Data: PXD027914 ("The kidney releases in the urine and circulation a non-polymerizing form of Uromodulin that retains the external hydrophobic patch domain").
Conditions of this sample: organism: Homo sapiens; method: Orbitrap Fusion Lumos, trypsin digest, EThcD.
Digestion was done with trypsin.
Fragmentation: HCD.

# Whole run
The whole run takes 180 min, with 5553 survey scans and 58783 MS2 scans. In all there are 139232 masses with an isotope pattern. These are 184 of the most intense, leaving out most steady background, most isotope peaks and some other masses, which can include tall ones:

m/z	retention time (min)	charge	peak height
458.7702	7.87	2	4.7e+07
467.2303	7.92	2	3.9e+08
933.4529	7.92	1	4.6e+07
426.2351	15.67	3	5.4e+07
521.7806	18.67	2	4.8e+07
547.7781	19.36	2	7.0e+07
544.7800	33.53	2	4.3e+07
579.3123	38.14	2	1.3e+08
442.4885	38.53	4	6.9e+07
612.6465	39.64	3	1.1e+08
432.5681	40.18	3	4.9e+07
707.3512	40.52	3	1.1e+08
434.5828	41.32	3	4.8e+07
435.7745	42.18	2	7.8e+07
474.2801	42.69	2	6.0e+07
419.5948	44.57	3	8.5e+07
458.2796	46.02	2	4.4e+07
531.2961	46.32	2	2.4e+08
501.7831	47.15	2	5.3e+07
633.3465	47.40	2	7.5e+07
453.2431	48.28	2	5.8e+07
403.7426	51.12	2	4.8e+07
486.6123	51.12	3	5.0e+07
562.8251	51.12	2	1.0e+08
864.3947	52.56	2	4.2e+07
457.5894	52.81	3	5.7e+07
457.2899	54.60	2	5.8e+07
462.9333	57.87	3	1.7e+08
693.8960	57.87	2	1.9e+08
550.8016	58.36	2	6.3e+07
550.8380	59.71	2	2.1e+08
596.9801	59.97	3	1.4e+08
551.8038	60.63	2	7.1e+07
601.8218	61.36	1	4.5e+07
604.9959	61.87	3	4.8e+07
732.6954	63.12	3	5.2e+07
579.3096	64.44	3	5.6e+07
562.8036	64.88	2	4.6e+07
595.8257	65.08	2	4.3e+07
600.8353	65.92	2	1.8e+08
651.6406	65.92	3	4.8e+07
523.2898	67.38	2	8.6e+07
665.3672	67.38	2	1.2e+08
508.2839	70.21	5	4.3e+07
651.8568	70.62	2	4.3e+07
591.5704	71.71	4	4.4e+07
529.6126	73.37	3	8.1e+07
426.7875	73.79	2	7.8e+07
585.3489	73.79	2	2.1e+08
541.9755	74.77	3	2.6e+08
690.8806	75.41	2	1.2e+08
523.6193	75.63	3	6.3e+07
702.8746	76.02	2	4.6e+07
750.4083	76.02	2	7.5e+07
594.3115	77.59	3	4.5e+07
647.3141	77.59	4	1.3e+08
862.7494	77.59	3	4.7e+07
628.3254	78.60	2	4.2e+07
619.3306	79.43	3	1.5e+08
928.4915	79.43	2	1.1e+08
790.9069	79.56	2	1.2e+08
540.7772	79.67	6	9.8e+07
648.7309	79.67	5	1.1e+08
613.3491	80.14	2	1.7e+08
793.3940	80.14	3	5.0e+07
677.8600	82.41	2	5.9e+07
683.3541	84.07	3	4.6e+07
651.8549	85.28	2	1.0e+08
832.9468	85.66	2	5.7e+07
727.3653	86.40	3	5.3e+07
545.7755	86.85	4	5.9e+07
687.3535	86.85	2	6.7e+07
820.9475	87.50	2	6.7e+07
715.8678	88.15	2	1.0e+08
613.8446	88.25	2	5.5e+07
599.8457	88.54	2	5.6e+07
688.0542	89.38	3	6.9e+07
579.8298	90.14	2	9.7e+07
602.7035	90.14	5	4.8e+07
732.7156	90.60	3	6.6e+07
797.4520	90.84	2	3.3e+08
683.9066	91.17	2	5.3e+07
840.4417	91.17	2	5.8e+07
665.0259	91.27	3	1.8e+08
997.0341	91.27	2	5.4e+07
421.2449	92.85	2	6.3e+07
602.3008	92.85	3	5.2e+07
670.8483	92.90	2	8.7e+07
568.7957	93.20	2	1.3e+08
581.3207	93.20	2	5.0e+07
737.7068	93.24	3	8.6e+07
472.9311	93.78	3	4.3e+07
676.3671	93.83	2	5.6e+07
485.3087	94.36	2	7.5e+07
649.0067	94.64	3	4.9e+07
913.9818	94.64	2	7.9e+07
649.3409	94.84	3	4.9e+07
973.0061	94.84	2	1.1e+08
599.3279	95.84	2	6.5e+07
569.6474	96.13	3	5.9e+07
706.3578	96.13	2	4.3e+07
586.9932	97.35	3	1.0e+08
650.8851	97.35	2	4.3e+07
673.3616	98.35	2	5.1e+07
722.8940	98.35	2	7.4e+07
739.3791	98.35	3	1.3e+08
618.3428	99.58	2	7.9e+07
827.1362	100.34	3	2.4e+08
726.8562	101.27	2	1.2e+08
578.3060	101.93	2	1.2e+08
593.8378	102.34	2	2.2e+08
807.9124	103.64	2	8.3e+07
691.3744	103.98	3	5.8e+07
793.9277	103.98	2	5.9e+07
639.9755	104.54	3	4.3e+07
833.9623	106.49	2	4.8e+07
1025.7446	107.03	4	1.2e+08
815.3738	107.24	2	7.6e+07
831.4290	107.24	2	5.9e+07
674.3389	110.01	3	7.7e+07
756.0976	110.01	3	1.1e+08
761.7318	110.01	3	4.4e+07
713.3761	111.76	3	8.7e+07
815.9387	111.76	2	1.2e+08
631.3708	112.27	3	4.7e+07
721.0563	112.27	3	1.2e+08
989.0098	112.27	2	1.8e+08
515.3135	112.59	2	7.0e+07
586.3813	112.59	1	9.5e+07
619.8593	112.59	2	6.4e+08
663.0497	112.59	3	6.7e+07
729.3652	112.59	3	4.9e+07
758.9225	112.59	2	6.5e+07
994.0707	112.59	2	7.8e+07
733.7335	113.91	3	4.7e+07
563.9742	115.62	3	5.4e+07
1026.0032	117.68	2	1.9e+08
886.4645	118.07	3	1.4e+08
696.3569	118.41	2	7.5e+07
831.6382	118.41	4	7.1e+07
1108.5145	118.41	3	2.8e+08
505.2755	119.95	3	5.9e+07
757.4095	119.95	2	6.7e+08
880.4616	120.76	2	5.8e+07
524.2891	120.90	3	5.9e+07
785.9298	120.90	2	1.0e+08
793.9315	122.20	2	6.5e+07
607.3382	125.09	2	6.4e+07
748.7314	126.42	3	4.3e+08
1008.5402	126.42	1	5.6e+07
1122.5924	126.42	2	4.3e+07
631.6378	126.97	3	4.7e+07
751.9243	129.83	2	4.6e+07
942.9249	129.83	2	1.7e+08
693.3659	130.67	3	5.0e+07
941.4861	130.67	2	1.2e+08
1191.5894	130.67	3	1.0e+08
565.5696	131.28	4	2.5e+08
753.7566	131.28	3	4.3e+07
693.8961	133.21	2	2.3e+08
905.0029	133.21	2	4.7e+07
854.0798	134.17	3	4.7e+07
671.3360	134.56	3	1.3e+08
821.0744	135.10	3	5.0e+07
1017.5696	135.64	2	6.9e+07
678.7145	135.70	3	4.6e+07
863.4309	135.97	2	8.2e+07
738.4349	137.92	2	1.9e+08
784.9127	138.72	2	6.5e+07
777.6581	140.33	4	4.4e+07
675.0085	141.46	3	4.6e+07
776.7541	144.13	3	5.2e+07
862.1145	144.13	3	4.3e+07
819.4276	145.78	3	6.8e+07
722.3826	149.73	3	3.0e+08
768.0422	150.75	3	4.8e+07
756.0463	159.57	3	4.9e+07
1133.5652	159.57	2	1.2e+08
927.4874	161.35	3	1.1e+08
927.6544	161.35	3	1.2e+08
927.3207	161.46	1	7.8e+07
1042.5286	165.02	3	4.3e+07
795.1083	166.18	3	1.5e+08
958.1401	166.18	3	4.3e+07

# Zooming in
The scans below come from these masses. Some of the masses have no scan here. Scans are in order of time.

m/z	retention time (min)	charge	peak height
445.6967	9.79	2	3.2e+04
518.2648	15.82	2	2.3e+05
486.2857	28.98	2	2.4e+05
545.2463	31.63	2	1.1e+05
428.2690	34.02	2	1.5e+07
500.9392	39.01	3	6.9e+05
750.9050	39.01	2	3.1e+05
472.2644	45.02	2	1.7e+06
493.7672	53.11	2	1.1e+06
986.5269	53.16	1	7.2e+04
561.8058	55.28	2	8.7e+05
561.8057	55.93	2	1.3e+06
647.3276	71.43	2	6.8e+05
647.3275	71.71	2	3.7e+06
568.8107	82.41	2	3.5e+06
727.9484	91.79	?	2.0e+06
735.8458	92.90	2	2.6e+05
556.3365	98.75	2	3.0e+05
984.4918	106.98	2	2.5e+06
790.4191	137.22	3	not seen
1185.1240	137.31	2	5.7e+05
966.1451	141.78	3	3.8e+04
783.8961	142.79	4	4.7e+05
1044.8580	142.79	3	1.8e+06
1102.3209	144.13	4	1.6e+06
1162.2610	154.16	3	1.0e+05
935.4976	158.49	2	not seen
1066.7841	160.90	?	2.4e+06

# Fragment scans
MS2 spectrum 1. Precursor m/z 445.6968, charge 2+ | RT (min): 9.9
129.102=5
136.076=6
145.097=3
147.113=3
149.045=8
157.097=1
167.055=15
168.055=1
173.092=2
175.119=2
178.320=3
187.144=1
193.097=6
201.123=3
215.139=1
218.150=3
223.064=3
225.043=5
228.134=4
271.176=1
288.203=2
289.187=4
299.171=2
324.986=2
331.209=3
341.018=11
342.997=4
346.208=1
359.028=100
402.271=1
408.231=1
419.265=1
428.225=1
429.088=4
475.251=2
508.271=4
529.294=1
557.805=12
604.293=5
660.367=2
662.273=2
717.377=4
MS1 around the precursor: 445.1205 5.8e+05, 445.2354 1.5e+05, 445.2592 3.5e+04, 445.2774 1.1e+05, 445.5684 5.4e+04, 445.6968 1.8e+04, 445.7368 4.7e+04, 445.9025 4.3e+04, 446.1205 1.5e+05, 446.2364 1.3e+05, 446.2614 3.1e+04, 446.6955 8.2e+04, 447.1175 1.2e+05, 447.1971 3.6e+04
Best candidate: unidentified

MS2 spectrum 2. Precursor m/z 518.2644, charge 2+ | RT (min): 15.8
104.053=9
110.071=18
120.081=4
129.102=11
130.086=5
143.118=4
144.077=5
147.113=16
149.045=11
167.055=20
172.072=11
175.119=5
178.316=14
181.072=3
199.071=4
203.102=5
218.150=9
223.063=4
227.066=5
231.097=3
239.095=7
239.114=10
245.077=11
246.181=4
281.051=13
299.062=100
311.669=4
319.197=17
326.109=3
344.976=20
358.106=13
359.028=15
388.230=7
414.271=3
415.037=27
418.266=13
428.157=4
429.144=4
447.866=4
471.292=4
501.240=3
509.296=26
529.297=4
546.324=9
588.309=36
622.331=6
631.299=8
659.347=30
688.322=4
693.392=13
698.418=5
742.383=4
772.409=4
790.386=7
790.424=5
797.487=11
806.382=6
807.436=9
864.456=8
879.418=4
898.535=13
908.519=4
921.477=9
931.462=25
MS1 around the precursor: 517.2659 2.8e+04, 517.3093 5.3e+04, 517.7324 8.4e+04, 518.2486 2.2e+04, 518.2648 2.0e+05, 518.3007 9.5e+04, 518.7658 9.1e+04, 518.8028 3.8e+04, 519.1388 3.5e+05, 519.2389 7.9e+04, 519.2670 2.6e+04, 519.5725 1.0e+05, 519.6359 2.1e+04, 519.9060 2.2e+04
Best candidate: NGGNFQVTAK (prob. 99%)
Peak assignments:
120.081,immonium F
129.102,y1-H2O
130.086,y1-NH3
144.077,a2
147.113,y1
172.072,b2
218.150,y2
319.197,y3
326.109,b4-NH3
418.266,y4
529.297,y5-NH3
546.324,y5
693.392,y6
807.436,y7
864.456,y8
921.477,y9
Further peaks fit a co-eluting peptide: HTVNIGPAVK (2+), giving b2 239.114, y2 246.181, y4 414.271, y5 471.292, b6 622.331, y7 698.418, b8 790.424, y8 797.487, y9 898.535

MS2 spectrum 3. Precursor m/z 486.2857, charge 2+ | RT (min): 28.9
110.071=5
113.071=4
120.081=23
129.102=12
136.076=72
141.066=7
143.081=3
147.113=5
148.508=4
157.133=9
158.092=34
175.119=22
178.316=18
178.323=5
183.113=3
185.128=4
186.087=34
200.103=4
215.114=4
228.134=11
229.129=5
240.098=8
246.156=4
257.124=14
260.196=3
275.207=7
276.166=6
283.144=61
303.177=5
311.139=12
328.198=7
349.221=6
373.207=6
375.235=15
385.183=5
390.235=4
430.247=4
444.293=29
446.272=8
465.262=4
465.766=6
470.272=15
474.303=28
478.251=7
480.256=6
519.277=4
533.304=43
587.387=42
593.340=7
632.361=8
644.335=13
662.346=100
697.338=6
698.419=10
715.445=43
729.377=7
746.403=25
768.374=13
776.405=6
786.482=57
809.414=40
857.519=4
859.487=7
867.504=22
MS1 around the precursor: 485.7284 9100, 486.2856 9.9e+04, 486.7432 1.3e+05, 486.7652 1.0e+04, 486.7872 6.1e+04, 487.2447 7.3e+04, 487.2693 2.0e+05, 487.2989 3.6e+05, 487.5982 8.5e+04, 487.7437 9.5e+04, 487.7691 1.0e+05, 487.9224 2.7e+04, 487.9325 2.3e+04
Best candidate: NAAQLVVTR (prob. 99%)
Peak assignments:
158.092,a2
175.119,y1
186.087,b2
229.129,a3
240.098,b3-NH3
257.124,b3
276.166,y2
349.221,y6-H2O^2+
375.235,y3
385.183,b4
474.303,y4
480.256,b5-H2O
587.387,y5
698.419,y6-NH3
715.445,y6
786.482,y7
857.519,y8
Further peaks fit a co-eluting peptide: YFESTVAR (2+), giving y2 246.156, b2 311.139, y4 446.272, y5 533.304, y6 662.346, y7 809.414

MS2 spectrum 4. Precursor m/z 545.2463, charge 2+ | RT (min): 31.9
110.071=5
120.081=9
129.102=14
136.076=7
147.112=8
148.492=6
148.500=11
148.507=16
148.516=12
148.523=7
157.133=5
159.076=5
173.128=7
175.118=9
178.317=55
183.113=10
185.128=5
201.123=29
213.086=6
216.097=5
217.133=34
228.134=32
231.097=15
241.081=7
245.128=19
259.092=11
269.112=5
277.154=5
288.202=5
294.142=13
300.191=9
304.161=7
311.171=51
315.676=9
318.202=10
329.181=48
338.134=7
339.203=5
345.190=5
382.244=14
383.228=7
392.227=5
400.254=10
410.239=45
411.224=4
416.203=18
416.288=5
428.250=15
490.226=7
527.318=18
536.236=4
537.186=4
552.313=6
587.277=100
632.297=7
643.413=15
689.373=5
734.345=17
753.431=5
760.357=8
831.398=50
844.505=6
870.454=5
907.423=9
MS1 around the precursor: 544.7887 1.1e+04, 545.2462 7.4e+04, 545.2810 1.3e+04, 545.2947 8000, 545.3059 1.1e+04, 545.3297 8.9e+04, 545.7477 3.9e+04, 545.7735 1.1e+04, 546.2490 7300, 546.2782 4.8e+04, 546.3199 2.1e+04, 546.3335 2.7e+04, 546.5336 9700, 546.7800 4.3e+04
Best candidate: EEPFPGEER (prob. 99%)
Peak assignments:
120.081,immonium F
175.118,y1
231.097,a2
241.081,b2-H2O
259.092,b2
294.142,y5^2+
304.161,y2
338.134,b3-H2O
416.203,y7^2+
490.226,y4
536.236,precursor-H2O^2+
587.277,y5
734.345,y6
831.398,y7

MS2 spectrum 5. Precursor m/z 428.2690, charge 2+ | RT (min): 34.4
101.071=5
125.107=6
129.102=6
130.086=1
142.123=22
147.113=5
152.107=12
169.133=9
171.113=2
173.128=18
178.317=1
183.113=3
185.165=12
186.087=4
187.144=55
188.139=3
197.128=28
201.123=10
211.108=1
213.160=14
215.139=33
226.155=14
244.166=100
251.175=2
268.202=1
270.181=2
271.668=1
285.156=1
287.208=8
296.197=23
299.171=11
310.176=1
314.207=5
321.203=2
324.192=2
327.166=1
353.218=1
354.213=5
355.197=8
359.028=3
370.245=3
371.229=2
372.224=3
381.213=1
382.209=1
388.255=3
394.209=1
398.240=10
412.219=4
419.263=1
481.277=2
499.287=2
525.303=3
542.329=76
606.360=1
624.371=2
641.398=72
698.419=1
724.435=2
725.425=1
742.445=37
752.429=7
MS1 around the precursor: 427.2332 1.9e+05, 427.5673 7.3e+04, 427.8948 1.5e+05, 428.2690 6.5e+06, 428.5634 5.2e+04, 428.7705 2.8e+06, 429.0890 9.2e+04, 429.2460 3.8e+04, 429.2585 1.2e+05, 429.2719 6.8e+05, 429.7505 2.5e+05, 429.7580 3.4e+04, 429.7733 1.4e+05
Best candidate: LTVLQGPK (prob. 40%) / LTVLGQPK (prob. 25%)
The order of two neighbouring residues is in doubt.
Peak assignments under the best match:
101.071,immonium Q
129.102,y1-H2O
130.086,y1-NH3
147.113,y1
173.128,internal TV-CO
183.113,internal TV-H2O
185.165,internal VL-CO
186.087,internal QG
187.144,a2
197.128,b2-H2O
201.123,internal TV
213.160,internal VL
215.139,b2
226.155,y2-H2O
244.166,y2
271.668,y5^2+
296.197,b3-H2O
299.171,internal LQG
314.207,b3
321.203,y6^2+
398.240,internal VLQG
412.219,y4-NH3
419.263,precursor-H2O^2+
525.303,y5-NH3
542.329,y5
624.371,y6-NH3
641.398,y6
724.435,y7-H2O
725.425,y7-NH3
742.445,y7

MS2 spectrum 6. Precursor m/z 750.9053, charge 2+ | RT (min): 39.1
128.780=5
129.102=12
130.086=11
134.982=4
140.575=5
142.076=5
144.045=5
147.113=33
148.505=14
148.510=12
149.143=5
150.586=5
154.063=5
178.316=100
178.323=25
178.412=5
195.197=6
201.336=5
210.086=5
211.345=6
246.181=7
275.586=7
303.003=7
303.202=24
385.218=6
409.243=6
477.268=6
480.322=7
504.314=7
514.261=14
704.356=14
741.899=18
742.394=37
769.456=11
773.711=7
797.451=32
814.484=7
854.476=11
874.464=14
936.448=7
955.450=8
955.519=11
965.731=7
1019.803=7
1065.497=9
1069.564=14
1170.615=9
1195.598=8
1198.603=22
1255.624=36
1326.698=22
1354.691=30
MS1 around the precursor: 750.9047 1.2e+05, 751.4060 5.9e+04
Best candidate: RVEELGIGTNEGVK (prob. 99%)
Peak assignments:
129.102,y1-H2O
130.086,y1-NH3
147.113,y1
246.181,y2
303.202,y3
385.218,b3
514.261,b4
704.356,y7
741.899,precursor-H2O^2+
742.394,precursor-NH3^2+
769.456,a7
797.451,b7
854.476,b8
874.464,y9
955.519,b9
1069.564,b10
1170.615,a11
1198.603,b11
1255.624,b12
1326.698,y13-H2O
1354.691,b13

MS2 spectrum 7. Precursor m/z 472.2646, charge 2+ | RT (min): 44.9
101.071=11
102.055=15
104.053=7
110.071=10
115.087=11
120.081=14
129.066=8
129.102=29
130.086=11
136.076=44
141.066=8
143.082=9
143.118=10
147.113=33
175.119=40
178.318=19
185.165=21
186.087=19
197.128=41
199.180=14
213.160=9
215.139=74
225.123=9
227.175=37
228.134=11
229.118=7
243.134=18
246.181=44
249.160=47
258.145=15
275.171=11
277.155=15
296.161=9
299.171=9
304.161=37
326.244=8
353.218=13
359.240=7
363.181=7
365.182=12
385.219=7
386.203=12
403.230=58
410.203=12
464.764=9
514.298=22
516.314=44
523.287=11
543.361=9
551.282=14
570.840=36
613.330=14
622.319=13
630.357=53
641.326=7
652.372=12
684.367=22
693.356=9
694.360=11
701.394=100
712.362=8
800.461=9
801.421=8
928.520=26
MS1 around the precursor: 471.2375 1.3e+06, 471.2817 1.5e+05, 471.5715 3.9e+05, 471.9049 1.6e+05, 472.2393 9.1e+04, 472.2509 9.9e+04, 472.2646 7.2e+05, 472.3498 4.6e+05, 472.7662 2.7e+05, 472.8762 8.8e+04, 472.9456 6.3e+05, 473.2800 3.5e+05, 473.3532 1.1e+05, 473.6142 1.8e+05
Best candidate: ELANLVER (prob. 98%)
Peak assignments:
102.055,a1
175.119,y1
185.165,internal LV-CO
186.087,internal AN
213.160,internal LV
215.139,a2
225.123,b2-H2O
228.134,internal NL
229.118,internal VE
243.134,b2
296.161,b3-H2O
299.171,internal LAN
304.161,y2
385.219,y3-H2O
386.203,y3-NH3
403.230,y3
410.203,b4-H2O
516.314,y4
523.287,b5-H2O
613.330,y5-NH3
630.357,y5
684.367,y6-NH3
701.394,y6

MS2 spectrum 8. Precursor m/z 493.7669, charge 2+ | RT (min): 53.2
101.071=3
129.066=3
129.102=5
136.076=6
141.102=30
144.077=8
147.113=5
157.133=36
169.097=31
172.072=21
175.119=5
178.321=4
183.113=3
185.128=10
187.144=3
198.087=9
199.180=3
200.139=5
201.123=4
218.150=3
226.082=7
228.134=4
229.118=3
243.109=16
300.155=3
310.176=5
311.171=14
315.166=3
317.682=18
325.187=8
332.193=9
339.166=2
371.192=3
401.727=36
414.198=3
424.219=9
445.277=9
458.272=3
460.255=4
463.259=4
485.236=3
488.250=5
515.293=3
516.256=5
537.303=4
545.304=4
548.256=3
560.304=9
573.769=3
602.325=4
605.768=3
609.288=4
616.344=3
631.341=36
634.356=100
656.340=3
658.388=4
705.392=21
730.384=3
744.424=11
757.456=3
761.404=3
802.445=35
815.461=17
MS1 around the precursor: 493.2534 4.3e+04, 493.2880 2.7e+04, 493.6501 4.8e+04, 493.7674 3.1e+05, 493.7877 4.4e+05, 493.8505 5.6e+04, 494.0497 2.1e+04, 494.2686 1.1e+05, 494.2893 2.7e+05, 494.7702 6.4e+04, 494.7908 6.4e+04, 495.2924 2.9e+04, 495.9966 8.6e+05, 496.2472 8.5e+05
Best candidate: (+43.01)-QAIADINAK (prob. 90%)
Peak assignments:
101.071,immonium Q
129.102,y1-H2O
144.077,a1
147.113,y1
172.072,b1
200.139,y2-H2O
201.123,y2-NH3
218.150,y2
226.082,b2-NH3
243.109,b2
300.155,internal IAD
315.166,y3-NH3
332.193,y3
339.166,b3-NH3
371.192,internal AIAD
414.198,internal ADIN
445.277,y4
560.304,y5
631.341,y6
744.424,y7
815.461,y8

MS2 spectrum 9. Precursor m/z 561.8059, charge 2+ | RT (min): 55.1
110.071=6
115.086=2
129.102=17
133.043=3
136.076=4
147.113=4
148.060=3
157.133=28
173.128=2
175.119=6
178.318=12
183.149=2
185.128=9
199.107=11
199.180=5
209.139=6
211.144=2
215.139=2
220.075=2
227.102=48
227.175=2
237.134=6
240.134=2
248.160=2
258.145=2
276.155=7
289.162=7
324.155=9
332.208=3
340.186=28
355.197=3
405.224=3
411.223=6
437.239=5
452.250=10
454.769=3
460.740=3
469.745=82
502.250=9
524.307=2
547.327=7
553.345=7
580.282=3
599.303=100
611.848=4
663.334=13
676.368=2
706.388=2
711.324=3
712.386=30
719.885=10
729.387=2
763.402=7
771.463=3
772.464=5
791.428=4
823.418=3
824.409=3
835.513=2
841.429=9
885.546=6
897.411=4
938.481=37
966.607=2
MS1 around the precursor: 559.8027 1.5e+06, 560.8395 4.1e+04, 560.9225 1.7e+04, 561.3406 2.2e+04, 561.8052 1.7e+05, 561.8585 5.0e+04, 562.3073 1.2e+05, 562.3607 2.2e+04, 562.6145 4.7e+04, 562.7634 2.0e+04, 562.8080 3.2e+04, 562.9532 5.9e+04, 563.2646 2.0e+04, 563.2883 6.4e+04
Best candidate: ALPELPPEKE (prob. 99%)
Peak assignments:
148.060,y1
157.133,a2
183.149,internal LP-CO
185.128,b2
199.107,internal PE-CO
211.144,internal LP
227.102,internal PE
258.145,y2-H2O
276.155,y2
324.155,internal PPE
340.186,internal LPE
355.197,internal PEK
411.223,b4
437.239,internal PELP
452.250,internal PPEK
460.740,y8-H2O^2+
469.745,y8^2+
502.250,y4
524.307,b5
599.303,y5
663.334,internal PELPPE
712.386,y6
823.418,y7-H2O
824.409,y7-NH3
841.429,y7
938.481,y8

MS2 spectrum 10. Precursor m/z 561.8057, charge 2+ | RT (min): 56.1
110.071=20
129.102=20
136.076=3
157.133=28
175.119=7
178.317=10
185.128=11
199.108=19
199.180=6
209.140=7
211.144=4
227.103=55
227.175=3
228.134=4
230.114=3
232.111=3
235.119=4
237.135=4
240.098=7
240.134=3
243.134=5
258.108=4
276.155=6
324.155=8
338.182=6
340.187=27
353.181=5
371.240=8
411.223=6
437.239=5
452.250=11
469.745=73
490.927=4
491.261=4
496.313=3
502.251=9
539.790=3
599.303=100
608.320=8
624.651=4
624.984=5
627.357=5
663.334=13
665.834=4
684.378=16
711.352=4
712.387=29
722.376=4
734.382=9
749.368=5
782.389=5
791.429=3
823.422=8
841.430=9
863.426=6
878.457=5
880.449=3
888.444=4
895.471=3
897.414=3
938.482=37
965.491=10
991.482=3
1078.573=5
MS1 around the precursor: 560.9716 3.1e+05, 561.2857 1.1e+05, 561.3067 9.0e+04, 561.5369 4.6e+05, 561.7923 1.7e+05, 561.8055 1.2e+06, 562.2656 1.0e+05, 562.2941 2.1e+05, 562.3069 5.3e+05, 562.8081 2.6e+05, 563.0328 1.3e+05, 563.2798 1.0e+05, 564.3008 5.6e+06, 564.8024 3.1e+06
Same precursor as scan 9. Shared peaks include that scan's b4, y2, y4, y5, y6, y7, y8 and y8^2+.
Best candidate: ALPELPPEKE (prob. 99%)
Peak assignments:
157.133,a2
185.128,b2
199.108,internal PE-CO
211.144,internal LP
227.103,internal PE
243.134,internal EL
276.155,y2
324.155,internal PPE
340.187,internal LPE
411.223,b4
437.239,internal PELP
452.250,internal PPEK
469.745,y8^2+
502.251,y4
599.303,y5
663.334,internal PELPPE
712.387,y6
823.422,y7-H2O
841.430,y7
938.482,y8

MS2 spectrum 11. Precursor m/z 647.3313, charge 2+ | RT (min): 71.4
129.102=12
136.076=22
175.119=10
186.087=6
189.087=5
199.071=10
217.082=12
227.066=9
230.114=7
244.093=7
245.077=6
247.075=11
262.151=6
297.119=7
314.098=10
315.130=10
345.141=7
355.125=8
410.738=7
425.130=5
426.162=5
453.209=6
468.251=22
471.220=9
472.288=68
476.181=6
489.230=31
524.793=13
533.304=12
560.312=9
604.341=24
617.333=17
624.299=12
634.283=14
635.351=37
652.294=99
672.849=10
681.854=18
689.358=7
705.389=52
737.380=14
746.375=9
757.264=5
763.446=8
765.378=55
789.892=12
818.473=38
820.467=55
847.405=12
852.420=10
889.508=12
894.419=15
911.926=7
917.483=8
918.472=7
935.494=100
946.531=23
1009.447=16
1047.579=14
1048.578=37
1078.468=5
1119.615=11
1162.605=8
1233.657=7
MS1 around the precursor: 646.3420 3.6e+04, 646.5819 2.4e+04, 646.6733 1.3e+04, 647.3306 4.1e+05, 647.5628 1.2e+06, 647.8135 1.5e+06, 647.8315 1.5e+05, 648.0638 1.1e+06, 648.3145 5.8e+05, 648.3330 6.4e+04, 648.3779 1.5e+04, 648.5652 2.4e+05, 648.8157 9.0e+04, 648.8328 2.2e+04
Best candidate: MDTGALTASLSAR (prob. 90%)
Peak assignments:
175.119,y1
247.075,b2
476.181,b5
533.304,y5
604.341,y6
705.389,y7
818.473,y8
889.508,y9
946.531,y10
1047.579,y11
1162.605,y12

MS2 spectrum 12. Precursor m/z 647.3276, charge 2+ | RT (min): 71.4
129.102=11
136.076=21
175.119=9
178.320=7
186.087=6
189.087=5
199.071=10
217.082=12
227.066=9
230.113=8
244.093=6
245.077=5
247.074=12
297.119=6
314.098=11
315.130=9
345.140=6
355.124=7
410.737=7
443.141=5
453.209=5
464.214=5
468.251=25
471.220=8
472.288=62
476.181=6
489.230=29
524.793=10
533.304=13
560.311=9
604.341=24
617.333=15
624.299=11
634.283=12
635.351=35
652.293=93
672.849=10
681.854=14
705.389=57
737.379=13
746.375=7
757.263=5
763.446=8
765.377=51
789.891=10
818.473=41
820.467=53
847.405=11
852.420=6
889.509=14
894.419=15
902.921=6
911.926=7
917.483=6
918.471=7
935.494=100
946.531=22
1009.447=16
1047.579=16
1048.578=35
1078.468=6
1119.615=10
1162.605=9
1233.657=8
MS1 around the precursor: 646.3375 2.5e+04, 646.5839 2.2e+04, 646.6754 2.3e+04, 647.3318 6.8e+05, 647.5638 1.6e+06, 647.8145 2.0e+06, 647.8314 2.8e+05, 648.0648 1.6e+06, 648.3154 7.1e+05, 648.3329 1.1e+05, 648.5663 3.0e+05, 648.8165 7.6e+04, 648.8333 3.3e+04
The same precursor as scan 11 and at about the same time. Recurring here: scan 11's y5, y6, y7, y8, y9, y10, y11 and y12.
Best candidate: MDTGALTASLSAR (prob. 99%)
Peak assignments:
175.119,y1
230.113,internal TGA
247.074,b2
345.140,internal DTGA
476.181,b5
533.304,y5
604.341,y6
705.389,y7
818.473,y8
889.509,y9
946.531,y10
1047.579,y11
1162.605,y12

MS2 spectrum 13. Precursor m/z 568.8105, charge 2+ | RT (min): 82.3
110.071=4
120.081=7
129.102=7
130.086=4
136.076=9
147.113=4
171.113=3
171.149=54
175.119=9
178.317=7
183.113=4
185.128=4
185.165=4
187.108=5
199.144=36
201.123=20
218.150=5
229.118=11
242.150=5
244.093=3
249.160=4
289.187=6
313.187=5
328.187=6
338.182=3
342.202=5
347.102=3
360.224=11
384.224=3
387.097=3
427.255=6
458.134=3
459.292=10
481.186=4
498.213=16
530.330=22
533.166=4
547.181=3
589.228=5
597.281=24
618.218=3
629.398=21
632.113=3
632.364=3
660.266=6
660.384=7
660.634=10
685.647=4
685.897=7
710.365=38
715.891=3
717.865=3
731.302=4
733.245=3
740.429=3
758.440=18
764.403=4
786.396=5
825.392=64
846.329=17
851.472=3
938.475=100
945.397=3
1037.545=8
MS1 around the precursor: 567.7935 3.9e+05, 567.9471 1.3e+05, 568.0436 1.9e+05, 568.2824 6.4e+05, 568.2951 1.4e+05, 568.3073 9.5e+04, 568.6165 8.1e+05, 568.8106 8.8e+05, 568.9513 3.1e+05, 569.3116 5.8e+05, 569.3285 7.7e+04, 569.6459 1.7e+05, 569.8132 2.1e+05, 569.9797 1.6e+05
Best candidate: VVIDLVC(+57.02)YR (prob. 99%)
Peak assignments:
136.076,immonium Y
171.149,a2
175.119,y1
199.144,b2
201.123,internal ID-CO
229.118,internal ID
328.187,internal VID
338.182,y2
342.202,internal IDL
427.255,b4
481.186,y3-NH3
498.213,y3
597.281,y4
710.365,y5
825.392,y6
938.475,y7
1037.545,y8

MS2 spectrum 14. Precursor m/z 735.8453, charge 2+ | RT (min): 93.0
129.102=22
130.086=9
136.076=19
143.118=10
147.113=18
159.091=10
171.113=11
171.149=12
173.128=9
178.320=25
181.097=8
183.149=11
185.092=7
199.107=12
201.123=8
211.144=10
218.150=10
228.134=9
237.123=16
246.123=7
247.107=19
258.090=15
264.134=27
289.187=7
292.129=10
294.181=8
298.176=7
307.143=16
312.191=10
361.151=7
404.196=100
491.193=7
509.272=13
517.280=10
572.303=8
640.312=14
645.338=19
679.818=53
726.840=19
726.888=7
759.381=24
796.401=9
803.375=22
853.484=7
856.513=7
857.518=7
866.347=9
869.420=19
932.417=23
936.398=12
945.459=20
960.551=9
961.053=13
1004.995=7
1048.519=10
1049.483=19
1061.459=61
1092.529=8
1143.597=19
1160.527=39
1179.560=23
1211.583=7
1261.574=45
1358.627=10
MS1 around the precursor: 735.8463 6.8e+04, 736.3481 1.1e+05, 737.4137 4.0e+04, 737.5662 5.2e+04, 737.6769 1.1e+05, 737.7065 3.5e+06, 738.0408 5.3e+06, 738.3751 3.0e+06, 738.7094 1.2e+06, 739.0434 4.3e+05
Best candidate: QYSFWNGALPC(+57.02)K (prob. 99%)
Peak assignments:
129.102,y1-H2O
130.086,y1-NH3
136.076,immonium Y
147.113,y1
159.091,immonium W
264.134,a2
292.129,b2
307.143,y2
361.151,b3-H2O
404.196,y3
517.280,y4
645.338,y6
726.840,precursor-H2O^2+
759.381,y7
866.347,b7-NH3
936.398,b8-H2O
945.459,y8
1049.483,b9-H2O
1092.529,y9
1179.560,y10
Further peaks fit a co-eluting peptide: LPTVEEYMGYAAK (2+), giving b2 211.144, y2 218.150, y3 289.187, b3 312.191, y5 509.272, y6 640.312, y7 803.375, y8 932.417, y9 1061.459, y10 1160.527, y11 1261.574, y12 1358.627

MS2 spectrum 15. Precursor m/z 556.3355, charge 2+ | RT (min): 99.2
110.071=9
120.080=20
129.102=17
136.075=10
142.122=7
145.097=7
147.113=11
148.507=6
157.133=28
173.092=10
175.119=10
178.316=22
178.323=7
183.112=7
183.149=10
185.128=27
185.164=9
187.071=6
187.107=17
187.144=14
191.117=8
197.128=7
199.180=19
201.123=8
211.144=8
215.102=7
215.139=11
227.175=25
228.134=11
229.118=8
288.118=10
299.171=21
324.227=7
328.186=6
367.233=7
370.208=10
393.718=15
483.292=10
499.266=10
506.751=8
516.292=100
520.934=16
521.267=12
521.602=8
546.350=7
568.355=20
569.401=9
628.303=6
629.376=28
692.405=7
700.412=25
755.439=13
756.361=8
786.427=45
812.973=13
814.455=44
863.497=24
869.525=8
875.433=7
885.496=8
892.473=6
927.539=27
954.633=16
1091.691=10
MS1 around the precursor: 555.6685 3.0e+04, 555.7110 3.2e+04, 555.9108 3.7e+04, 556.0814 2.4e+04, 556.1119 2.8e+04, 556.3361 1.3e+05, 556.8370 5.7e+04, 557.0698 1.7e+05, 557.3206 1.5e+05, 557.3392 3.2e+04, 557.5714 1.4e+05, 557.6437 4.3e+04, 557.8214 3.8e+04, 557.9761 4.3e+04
Best candidate: AILNALPPFR (prob. 99%)
Peak assignments:
120.080,immonium F
157.133,a2
175.119,y1
185.128,b2
299.171,internal LNA
483.292,b5
499.266,y4-NH3
516.292,y4
629.376,y5
700.412,y6
814.455,y7
927.539,y8

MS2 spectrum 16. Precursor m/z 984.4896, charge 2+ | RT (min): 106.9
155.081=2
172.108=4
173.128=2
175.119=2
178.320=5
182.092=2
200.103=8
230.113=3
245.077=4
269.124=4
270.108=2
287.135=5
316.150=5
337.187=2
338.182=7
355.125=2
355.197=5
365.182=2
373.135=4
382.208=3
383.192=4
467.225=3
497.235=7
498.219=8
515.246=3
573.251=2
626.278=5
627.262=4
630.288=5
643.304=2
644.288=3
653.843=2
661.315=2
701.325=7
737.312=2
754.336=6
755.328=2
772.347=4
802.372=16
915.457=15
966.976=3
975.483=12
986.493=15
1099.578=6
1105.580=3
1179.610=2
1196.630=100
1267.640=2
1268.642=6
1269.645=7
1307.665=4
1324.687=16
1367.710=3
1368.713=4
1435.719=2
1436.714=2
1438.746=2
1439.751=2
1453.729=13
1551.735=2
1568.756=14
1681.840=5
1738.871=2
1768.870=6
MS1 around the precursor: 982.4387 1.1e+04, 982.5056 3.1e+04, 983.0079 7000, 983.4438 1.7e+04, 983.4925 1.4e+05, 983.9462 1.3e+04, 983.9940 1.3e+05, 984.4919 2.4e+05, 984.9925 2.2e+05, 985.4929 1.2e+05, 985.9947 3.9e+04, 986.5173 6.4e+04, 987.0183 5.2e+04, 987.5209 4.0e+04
Best candidate: QASLDEQPLALTAYEYR (prob. 99%)
Peak assignments:
172.108,a2
175.119,y1
182.092,b2-H2O
200.103,b2
245.077,internal DE
269.124,b3-H2O
270.108,b3-NH3
287.135,b3
316.150,internal SLD
338.182,y2
355.125,internal DEQ-H2O
373.135,internal DEQ
382.208,b4-H2O
383.192,b4-NH3
467.225,y3
497.235,b5-H2O
498.219,b5-NH3
515.246,b5
626.278,b6-H2O
627.262,b6-NH3
630.288,y4
644.288,b6
653.843,y11-H2O^2+
701.325,y5
754.336,b7-H2O
772.347,b7
802.372,y6
915.457,y7
975.483,precursor-H2O^2+
986.493,y8
1099.578,y9
1179.610,y10-NH3
1196.630,y10
1267.640,b12
1307.665,y11-NH3
1324.687,y11
1435.719,y12-H2O
1436.714,y12-NH3
1453.729,y12
1551.735,y13-NH3
1568.756,y13
1681.840,y14
1768.870,y15

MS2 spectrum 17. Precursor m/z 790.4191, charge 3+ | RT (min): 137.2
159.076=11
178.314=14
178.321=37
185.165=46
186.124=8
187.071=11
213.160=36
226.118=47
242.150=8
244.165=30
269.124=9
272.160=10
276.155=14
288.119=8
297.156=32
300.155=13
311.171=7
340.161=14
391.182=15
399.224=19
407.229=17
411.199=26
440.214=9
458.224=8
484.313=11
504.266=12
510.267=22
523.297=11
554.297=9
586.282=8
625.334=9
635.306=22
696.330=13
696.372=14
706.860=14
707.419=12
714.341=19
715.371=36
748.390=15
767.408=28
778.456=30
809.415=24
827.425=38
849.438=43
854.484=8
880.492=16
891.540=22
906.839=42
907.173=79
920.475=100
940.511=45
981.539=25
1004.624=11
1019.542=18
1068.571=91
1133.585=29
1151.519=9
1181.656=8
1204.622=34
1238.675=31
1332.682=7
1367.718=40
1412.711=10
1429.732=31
Best candidate: GLTGEQGAIIPQANVATLMLDEK (prob. 99%)
Peak assignments:
187.071,internal GE
226.118,internal PQ
242.150,internal GAI
244.165,a3
272.160,b3
276.155,y2
297.156,internal PQA
311.171,b4-H2O
391.182,y3
411.199,internal PQAN
440.214,b5-H2O
458.224,b5
504.266,y4
510.267,internal PQANV
586.282,b6
635.306,y5
696.330,b8-H2O
706.860,y13-NH3^2+
714.341,b8
715.371,y13^2+
748.390,y6
809.415,b9-H2O
827.425,b9
849.438,y7
920.475,y8
940.511,b10
1019.542,y9
1133.585,y10
1204.622,y11
1332.682,y12
1412.711,y13-NH3
1429.732,y13
Further peaks fit a co-eluting peptide: TGEDEYKTLNLADASLSDTQLIAAIAAHPK (4+), giving b2 159.076, b3 288.119, y5 523.297, y7 707.419, y8 778.456, y9 891.540, y10 1004.624, b10 1151.519

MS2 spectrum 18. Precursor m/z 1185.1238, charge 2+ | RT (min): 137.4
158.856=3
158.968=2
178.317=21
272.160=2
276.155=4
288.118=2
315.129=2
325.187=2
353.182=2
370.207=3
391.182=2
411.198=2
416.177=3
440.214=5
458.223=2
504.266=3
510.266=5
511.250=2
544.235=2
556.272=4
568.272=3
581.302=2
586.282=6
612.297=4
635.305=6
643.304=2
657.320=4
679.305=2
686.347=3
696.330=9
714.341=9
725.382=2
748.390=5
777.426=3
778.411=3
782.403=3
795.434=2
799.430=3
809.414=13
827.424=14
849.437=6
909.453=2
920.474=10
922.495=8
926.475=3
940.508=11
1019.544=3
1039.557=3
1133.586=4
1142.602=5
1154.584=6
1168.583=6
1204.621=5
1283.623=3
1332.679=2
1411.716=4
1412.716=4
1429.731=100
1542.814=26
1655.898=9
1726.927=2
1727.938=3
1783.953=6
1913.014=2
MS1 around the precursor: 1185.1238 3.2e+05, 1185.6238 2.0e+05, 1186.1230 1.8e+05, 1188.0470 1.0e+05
Same neutral mass as scan 17, in a different charge state and at about the same time. Shared peaks include scan 17's y6, y7, y8, y9, y10, y11, y12 and y13.
Best candidate: GLTGEQGAIIPQANVATLMLDEK (prob. 99%)
Peak assignments:
272.160,b3
276.155,y2
288.118,internal TGE
315.129,internal GEQ
370.207,internal QGAI
391.182,y3
411.198,internal PQAN
416.177,internal TGEQ
440.214,b5-H2O
458.223,b5
504.266,y4
510.266,internal PQANV
568.272,b6-H2O
581.302,internal PQANVA
586.282,b6
635.305,y5
643.304,b7
686.347,a8
696.330,b8-H2O
714.341,b8
748.390,y6
799.430,a9
809.414,b9-H2O
827.424,b9
849.437,y7
920.474,y8
922.495,b10-H2O
940.508,b10
1019.544,y9
1133.586,y10
1204.621,y11
1332.679,y12
1411.716,y13-H2O
1412.716,y13-NH3
1429.731,y13
1542.814,y14
1655.898,y15
1726.927,y16
1727.938,y16 isotope
1783.953,y17

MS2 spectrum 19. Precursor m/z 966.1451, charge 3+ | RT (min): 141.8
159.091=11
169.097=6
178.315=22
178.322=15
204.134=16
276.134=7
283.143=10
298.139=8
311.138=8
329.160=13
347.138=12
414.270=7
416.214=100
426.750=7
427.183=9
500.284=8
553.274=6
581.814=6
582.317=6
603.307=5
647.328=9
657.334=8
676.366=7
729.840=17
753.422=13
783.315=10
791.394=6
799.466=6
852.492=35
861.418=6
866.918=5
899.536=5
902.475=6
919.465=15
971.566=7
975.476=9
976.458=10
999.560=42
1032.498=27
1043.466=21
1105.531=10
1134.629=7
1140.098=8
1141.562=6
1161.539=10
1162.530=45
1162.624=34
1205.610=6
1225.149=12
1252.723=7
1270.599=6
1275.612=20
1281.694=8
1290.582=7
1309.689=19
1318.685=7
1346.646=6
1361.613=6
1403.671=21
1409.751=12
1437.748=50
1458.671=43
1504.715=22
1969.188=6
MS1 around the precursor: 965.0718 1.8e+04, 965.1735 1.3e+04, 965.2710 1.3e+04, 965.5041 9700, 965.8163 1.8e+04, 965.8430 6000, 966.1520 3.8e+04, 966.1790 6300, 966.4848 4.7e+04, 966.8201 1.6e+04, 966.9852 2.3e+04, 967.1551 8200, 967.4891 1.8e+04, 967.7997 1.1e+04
Best candidate: ERLPGTVVFYFQPAEEGPSDFIPDGK selected as M+1 (prob. 98%)
Peak assignments:
169.097,internal PA
204.134,y2
276.134,internal FQ
283.143,internal FY-CO
298.139,internal PAE
311.138,internal FY
416.214,y4
426.750,b8^2+
427.183,internal PAEE
500.284,b9^2+
581.814,b10^2+
582.317,b10^2+ isotope
676.366,y6
729.840,y14^2+
753.422,b7
791.394,y7
852.492,b8
971.566,a9
975.476,y9
999.560,b9
1032.498,y10
1134.629,a10
1161.539,y11
1162.624,b10
1281.694,a11
1290.582,y12
1309.689,b11
1346.646,b24^2+
1361.613,y13
1409.751,a12
1437.748,b12
1458.671,y14

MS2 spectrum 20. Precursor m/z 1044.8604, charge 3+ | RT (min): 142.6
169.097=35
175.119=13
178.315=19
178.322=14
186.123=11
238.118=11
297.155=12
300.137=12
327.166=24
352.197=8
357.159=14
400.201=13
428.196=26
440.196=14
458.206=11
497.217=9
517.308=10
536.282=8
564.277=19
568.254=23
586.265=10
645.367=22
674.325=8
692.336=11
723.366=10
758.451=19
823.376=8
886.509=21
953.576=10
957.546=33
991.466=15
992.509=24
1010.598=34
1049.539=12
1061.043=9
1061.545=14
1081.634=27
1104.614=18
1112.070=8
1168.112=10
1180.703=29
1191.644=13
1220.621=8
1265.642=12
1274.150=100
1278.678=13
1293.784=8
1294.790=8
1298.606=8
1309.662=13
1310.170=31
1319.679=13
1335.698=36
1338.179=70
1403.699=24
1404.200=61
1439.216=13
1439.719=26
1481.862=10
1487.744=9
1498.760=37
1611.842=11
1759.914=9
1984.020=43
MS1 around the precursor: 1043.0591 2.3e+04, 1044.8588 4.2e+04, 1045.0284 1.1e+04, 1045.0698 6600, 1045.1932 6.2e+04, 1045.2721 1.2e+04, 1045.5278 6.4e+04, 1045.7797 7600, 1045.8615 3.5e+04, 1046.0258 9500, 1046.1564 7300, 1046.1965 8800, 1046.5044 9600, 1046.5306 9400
Best candidate: GTPAMGAPDLTHPAGFIYGSSFAQLQQTIR (prob. 85%)
Peak assignments:
169.097,internal PA
175.119,y1
186.123,y3-H2O^2+
238.118,b3-H2O
300.137,internal PAM
327.166,b4
352.197,internal LTH
357.159,internal PAMG
428.196,internal PAMGA
440.196,b5-H2O
458.206,b5
497.217,b6-H2O
517.308,y4
564.277,internal PDLTH
568.254,b7-H2O
586.265,b7
645.367,y5
758.451,y6
886.509,y7
957.546,y8
992.509,y18^2+
1061.043,y19^2+
1061.545,y19^2+ isotope
1104.614,y9
1168.112,y21^2+
1191.644,y10
1265.642,y23-NH3^2+
1274.150,y23^2+
1278.678,y11
1309.662,y24^2+
1310.170,y24^2+ isotope
1335.698,y12
1338.179,y25^2+
1403.699,y26^2+
1404.200,y26^2+ isotope
1439.216,y27^2+
1439.719,y27^2+ isotope
1487.744,y28^2+
1498.760,y13
1611.842,y14
1984.020,y18

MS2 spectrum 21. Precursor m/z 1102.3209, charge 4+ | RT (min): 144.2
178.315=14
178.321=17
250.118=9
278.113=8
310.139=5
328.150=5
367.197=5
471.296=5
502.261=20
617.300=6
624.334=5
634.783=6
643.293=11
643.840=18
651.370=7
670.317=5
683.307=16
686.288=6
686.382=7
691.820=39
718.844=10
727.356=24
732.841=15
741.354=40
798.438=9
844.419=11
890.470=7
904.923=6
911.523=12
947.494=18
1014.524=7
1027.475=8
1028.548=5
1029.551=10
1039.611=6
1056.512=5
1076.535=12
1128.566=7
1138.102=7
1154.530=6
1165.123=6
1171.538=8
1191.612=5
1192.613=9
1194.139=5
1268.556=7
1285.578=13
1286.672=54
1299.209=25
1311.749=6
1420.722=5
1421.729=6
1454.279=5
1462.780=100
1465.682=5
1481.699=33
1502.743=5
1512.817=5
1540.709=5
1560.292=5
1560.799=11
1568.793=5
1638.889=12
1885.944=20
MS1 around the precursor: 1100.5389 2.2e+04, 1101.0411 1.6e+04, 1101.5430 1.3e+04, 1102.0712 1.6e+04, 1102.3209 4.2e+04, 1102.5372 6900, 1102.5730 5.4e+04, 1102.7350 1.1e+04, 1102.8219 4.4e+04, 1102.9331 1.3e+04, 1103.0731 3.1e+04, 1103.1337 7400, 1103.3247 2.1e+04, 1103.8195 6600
Best candidate: no reliable match
Several fragments fit a peptide of similar m/z: NYAEHAKELDNPVPTEPLLFIKPGSC(+57.02)VVPLEGGFAIPTER (4+), giving b2 278.113, y4 502.261, b6 686.288, y6 686.382, y8 890.470, y9 947.494, b9 1056.512, y10 1076.535, b10 1171.538, b11 1285.578, y12 1286.672, b13 1481.699, y18 1885.944

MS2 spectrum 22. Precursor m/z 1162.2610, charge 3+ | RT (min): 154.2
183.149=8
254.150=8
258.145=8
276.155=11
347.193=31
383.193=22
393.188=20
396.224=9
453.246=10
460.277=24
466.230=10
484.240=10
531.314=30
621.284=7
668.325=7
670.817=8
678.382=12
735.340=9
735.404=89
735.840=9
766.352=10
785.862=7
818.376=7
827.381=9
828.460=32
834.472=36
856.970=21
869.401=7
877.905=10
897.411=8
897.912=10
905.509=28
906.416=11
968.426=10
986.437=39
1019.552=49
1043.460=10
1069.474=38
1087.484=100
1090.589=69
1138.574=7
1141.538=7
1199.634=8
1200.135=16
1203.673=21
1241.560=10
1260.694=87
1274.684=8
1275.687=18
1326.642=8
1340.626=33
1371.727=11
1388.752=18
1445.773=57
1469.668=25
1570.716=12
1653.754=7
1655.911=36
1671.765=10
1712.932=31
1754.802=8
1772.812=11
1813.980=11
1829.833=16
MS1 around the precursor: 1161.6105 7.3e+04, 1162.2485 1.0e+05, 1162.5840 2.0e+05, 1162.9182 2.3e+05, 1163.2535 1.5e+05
Best candidate: TPGHPEFGYTPGVETTTGPLGQGLANAVGFALAEK (prob. 90%)
Peak assignments:
254.150,internal PGV
258.145,y2-H2O
276.155,y2
347.193,y3
383.193,internal PGVE
393.188,b4
396.224,internal PLGQ
453.246,internal PLGQG
460.277,y4
484.240,internal PGVET
531.314,y5
621.284,b12^2+
670.817,b13^2+
678.382,y6
735.340,b14^2+
735.404,y7
735.840,b14^2+ isotope
766.352,b7
785.862,b15^2+
827.381,b16-H2O^2+
828.460,y17^2+
834.472,y8
856.970,y18^2+
877.905,b17-H2O^2+
905.509,y9
906.416,b18-H2O^2+
968.426,b9-H2O
986.437,b9
1019.552,y10
1069.474,b10-H2O
1087.484,b10
1090.589,y11
1141.538,b23^2+
1199.634,y25^2+
1200.135,y25^2+ isotope
1203.673,y12
1241.560,b12
1260.694,y13
1340.626,b13
1371.727,y14-NH3
1388.752,y14
1445.773,y15
1469.668,b14
1570.716,b15
1653.754,b16-H2O
1655.911,y17
1671.765,b16
1712.932,y18
1754.802,b17-H2O
1772.812,b17
1813.980,y19
1829.833,b18

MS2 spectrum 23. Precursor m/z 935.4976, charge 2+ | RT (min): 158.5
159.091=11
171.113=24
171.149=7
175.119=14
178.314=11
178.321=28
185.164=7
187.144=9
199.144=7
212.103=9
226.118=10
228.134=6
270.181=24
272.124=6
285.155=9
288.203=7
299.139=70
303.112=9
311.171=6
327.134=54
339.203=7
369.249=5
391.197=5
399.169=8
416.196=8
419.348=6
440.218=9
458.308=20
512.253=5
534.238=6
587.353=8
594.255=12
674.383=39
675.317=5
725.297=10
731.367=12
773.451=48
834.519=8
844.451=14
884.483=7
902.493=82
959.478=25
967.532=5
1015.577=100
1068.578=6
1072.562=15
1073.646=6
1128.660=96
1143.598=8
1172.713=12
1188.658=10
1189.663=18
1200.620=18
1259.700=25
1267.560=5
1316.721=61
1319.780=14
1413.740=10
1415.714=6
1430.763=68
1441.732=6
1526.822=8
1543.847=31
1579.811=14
Best candidate: YYLNGMLLEVSEGIIR (prob. 99%)
Peak assignments:
171.113,internal GI
175.119,y1
228.134,internal LN
285.155,internal LNG
288.203,y2
299.139,a2
303.112,internal NGM
327.134,b2
391.197,internal YLN
416.196,internal LNGM
440.218,b3
458.308,y4
587.353,y5
594.255,b5-NH3
674.383,y6
725.297,b6-NH3
773.451,y7
884.483,y8-H2O
902.493,y8
1015.577,y9
1128.660,y10
1259.700,y11
1316.721,y12
1413.740,y13-NH3
1430.763,y13
1526.822,y14-NH3
1543.847,y14

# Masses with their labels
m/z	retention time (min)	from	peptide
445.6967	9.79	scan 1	no label
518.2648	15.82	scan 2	NGGNFQVTAK
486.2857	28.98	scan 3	NAAQLVVTR
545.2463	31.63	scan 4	EEPFPGEER
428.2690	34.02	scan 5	LTVLQGPK (only a guess)
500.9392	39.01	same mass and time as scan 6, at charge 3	RVEELGIGTNEGVK
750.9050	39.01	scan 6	RVEELGIGTNEGVK
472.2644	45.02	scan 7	ELANLVER
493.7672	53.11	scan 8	(+43.01)-QAIADINAK
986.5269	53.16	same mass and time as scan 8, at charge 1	(+43.01)-QAIADINAK
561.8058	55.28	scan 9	ALPELPPEKE
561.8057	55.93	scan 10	ALPELPPEKE
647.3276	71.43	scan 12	MDTGALTASLSAR
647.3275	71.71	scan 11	MDTGALTASLSAR
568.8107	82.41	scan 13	VVIDLVC(+57.02)YR
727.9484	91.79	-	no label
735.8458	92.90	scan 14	QYSFWNGALPC(+57.02)K
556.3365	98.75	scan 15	AILNALPPFR
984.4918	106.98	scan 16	QASLDEQPLALTAYEYR
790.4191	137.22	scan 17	GLTGEQGAIIPQANVATLMLDEK
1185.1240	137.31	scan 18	GLTGEQGAIIPQANVATLMLDEK
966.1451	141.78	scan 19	ERLPGTVVFYFQPAEEGPSDFIPDGK selected as M+1
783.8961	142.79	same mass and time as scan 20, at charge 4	GTPAMGAPDLTHPAGFIYGSSFAQLQQTIR
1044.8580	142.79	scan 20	GTPAMGAPDLTHPAGFIYGSSFAQLQQTIR
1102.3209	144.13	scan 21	no label
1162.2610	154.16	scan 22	TPGHPEFGYTPGVETTTGPLGQGLANAVGFALAEK
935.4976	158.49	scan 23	YYLNGMLLEVSEGIIR
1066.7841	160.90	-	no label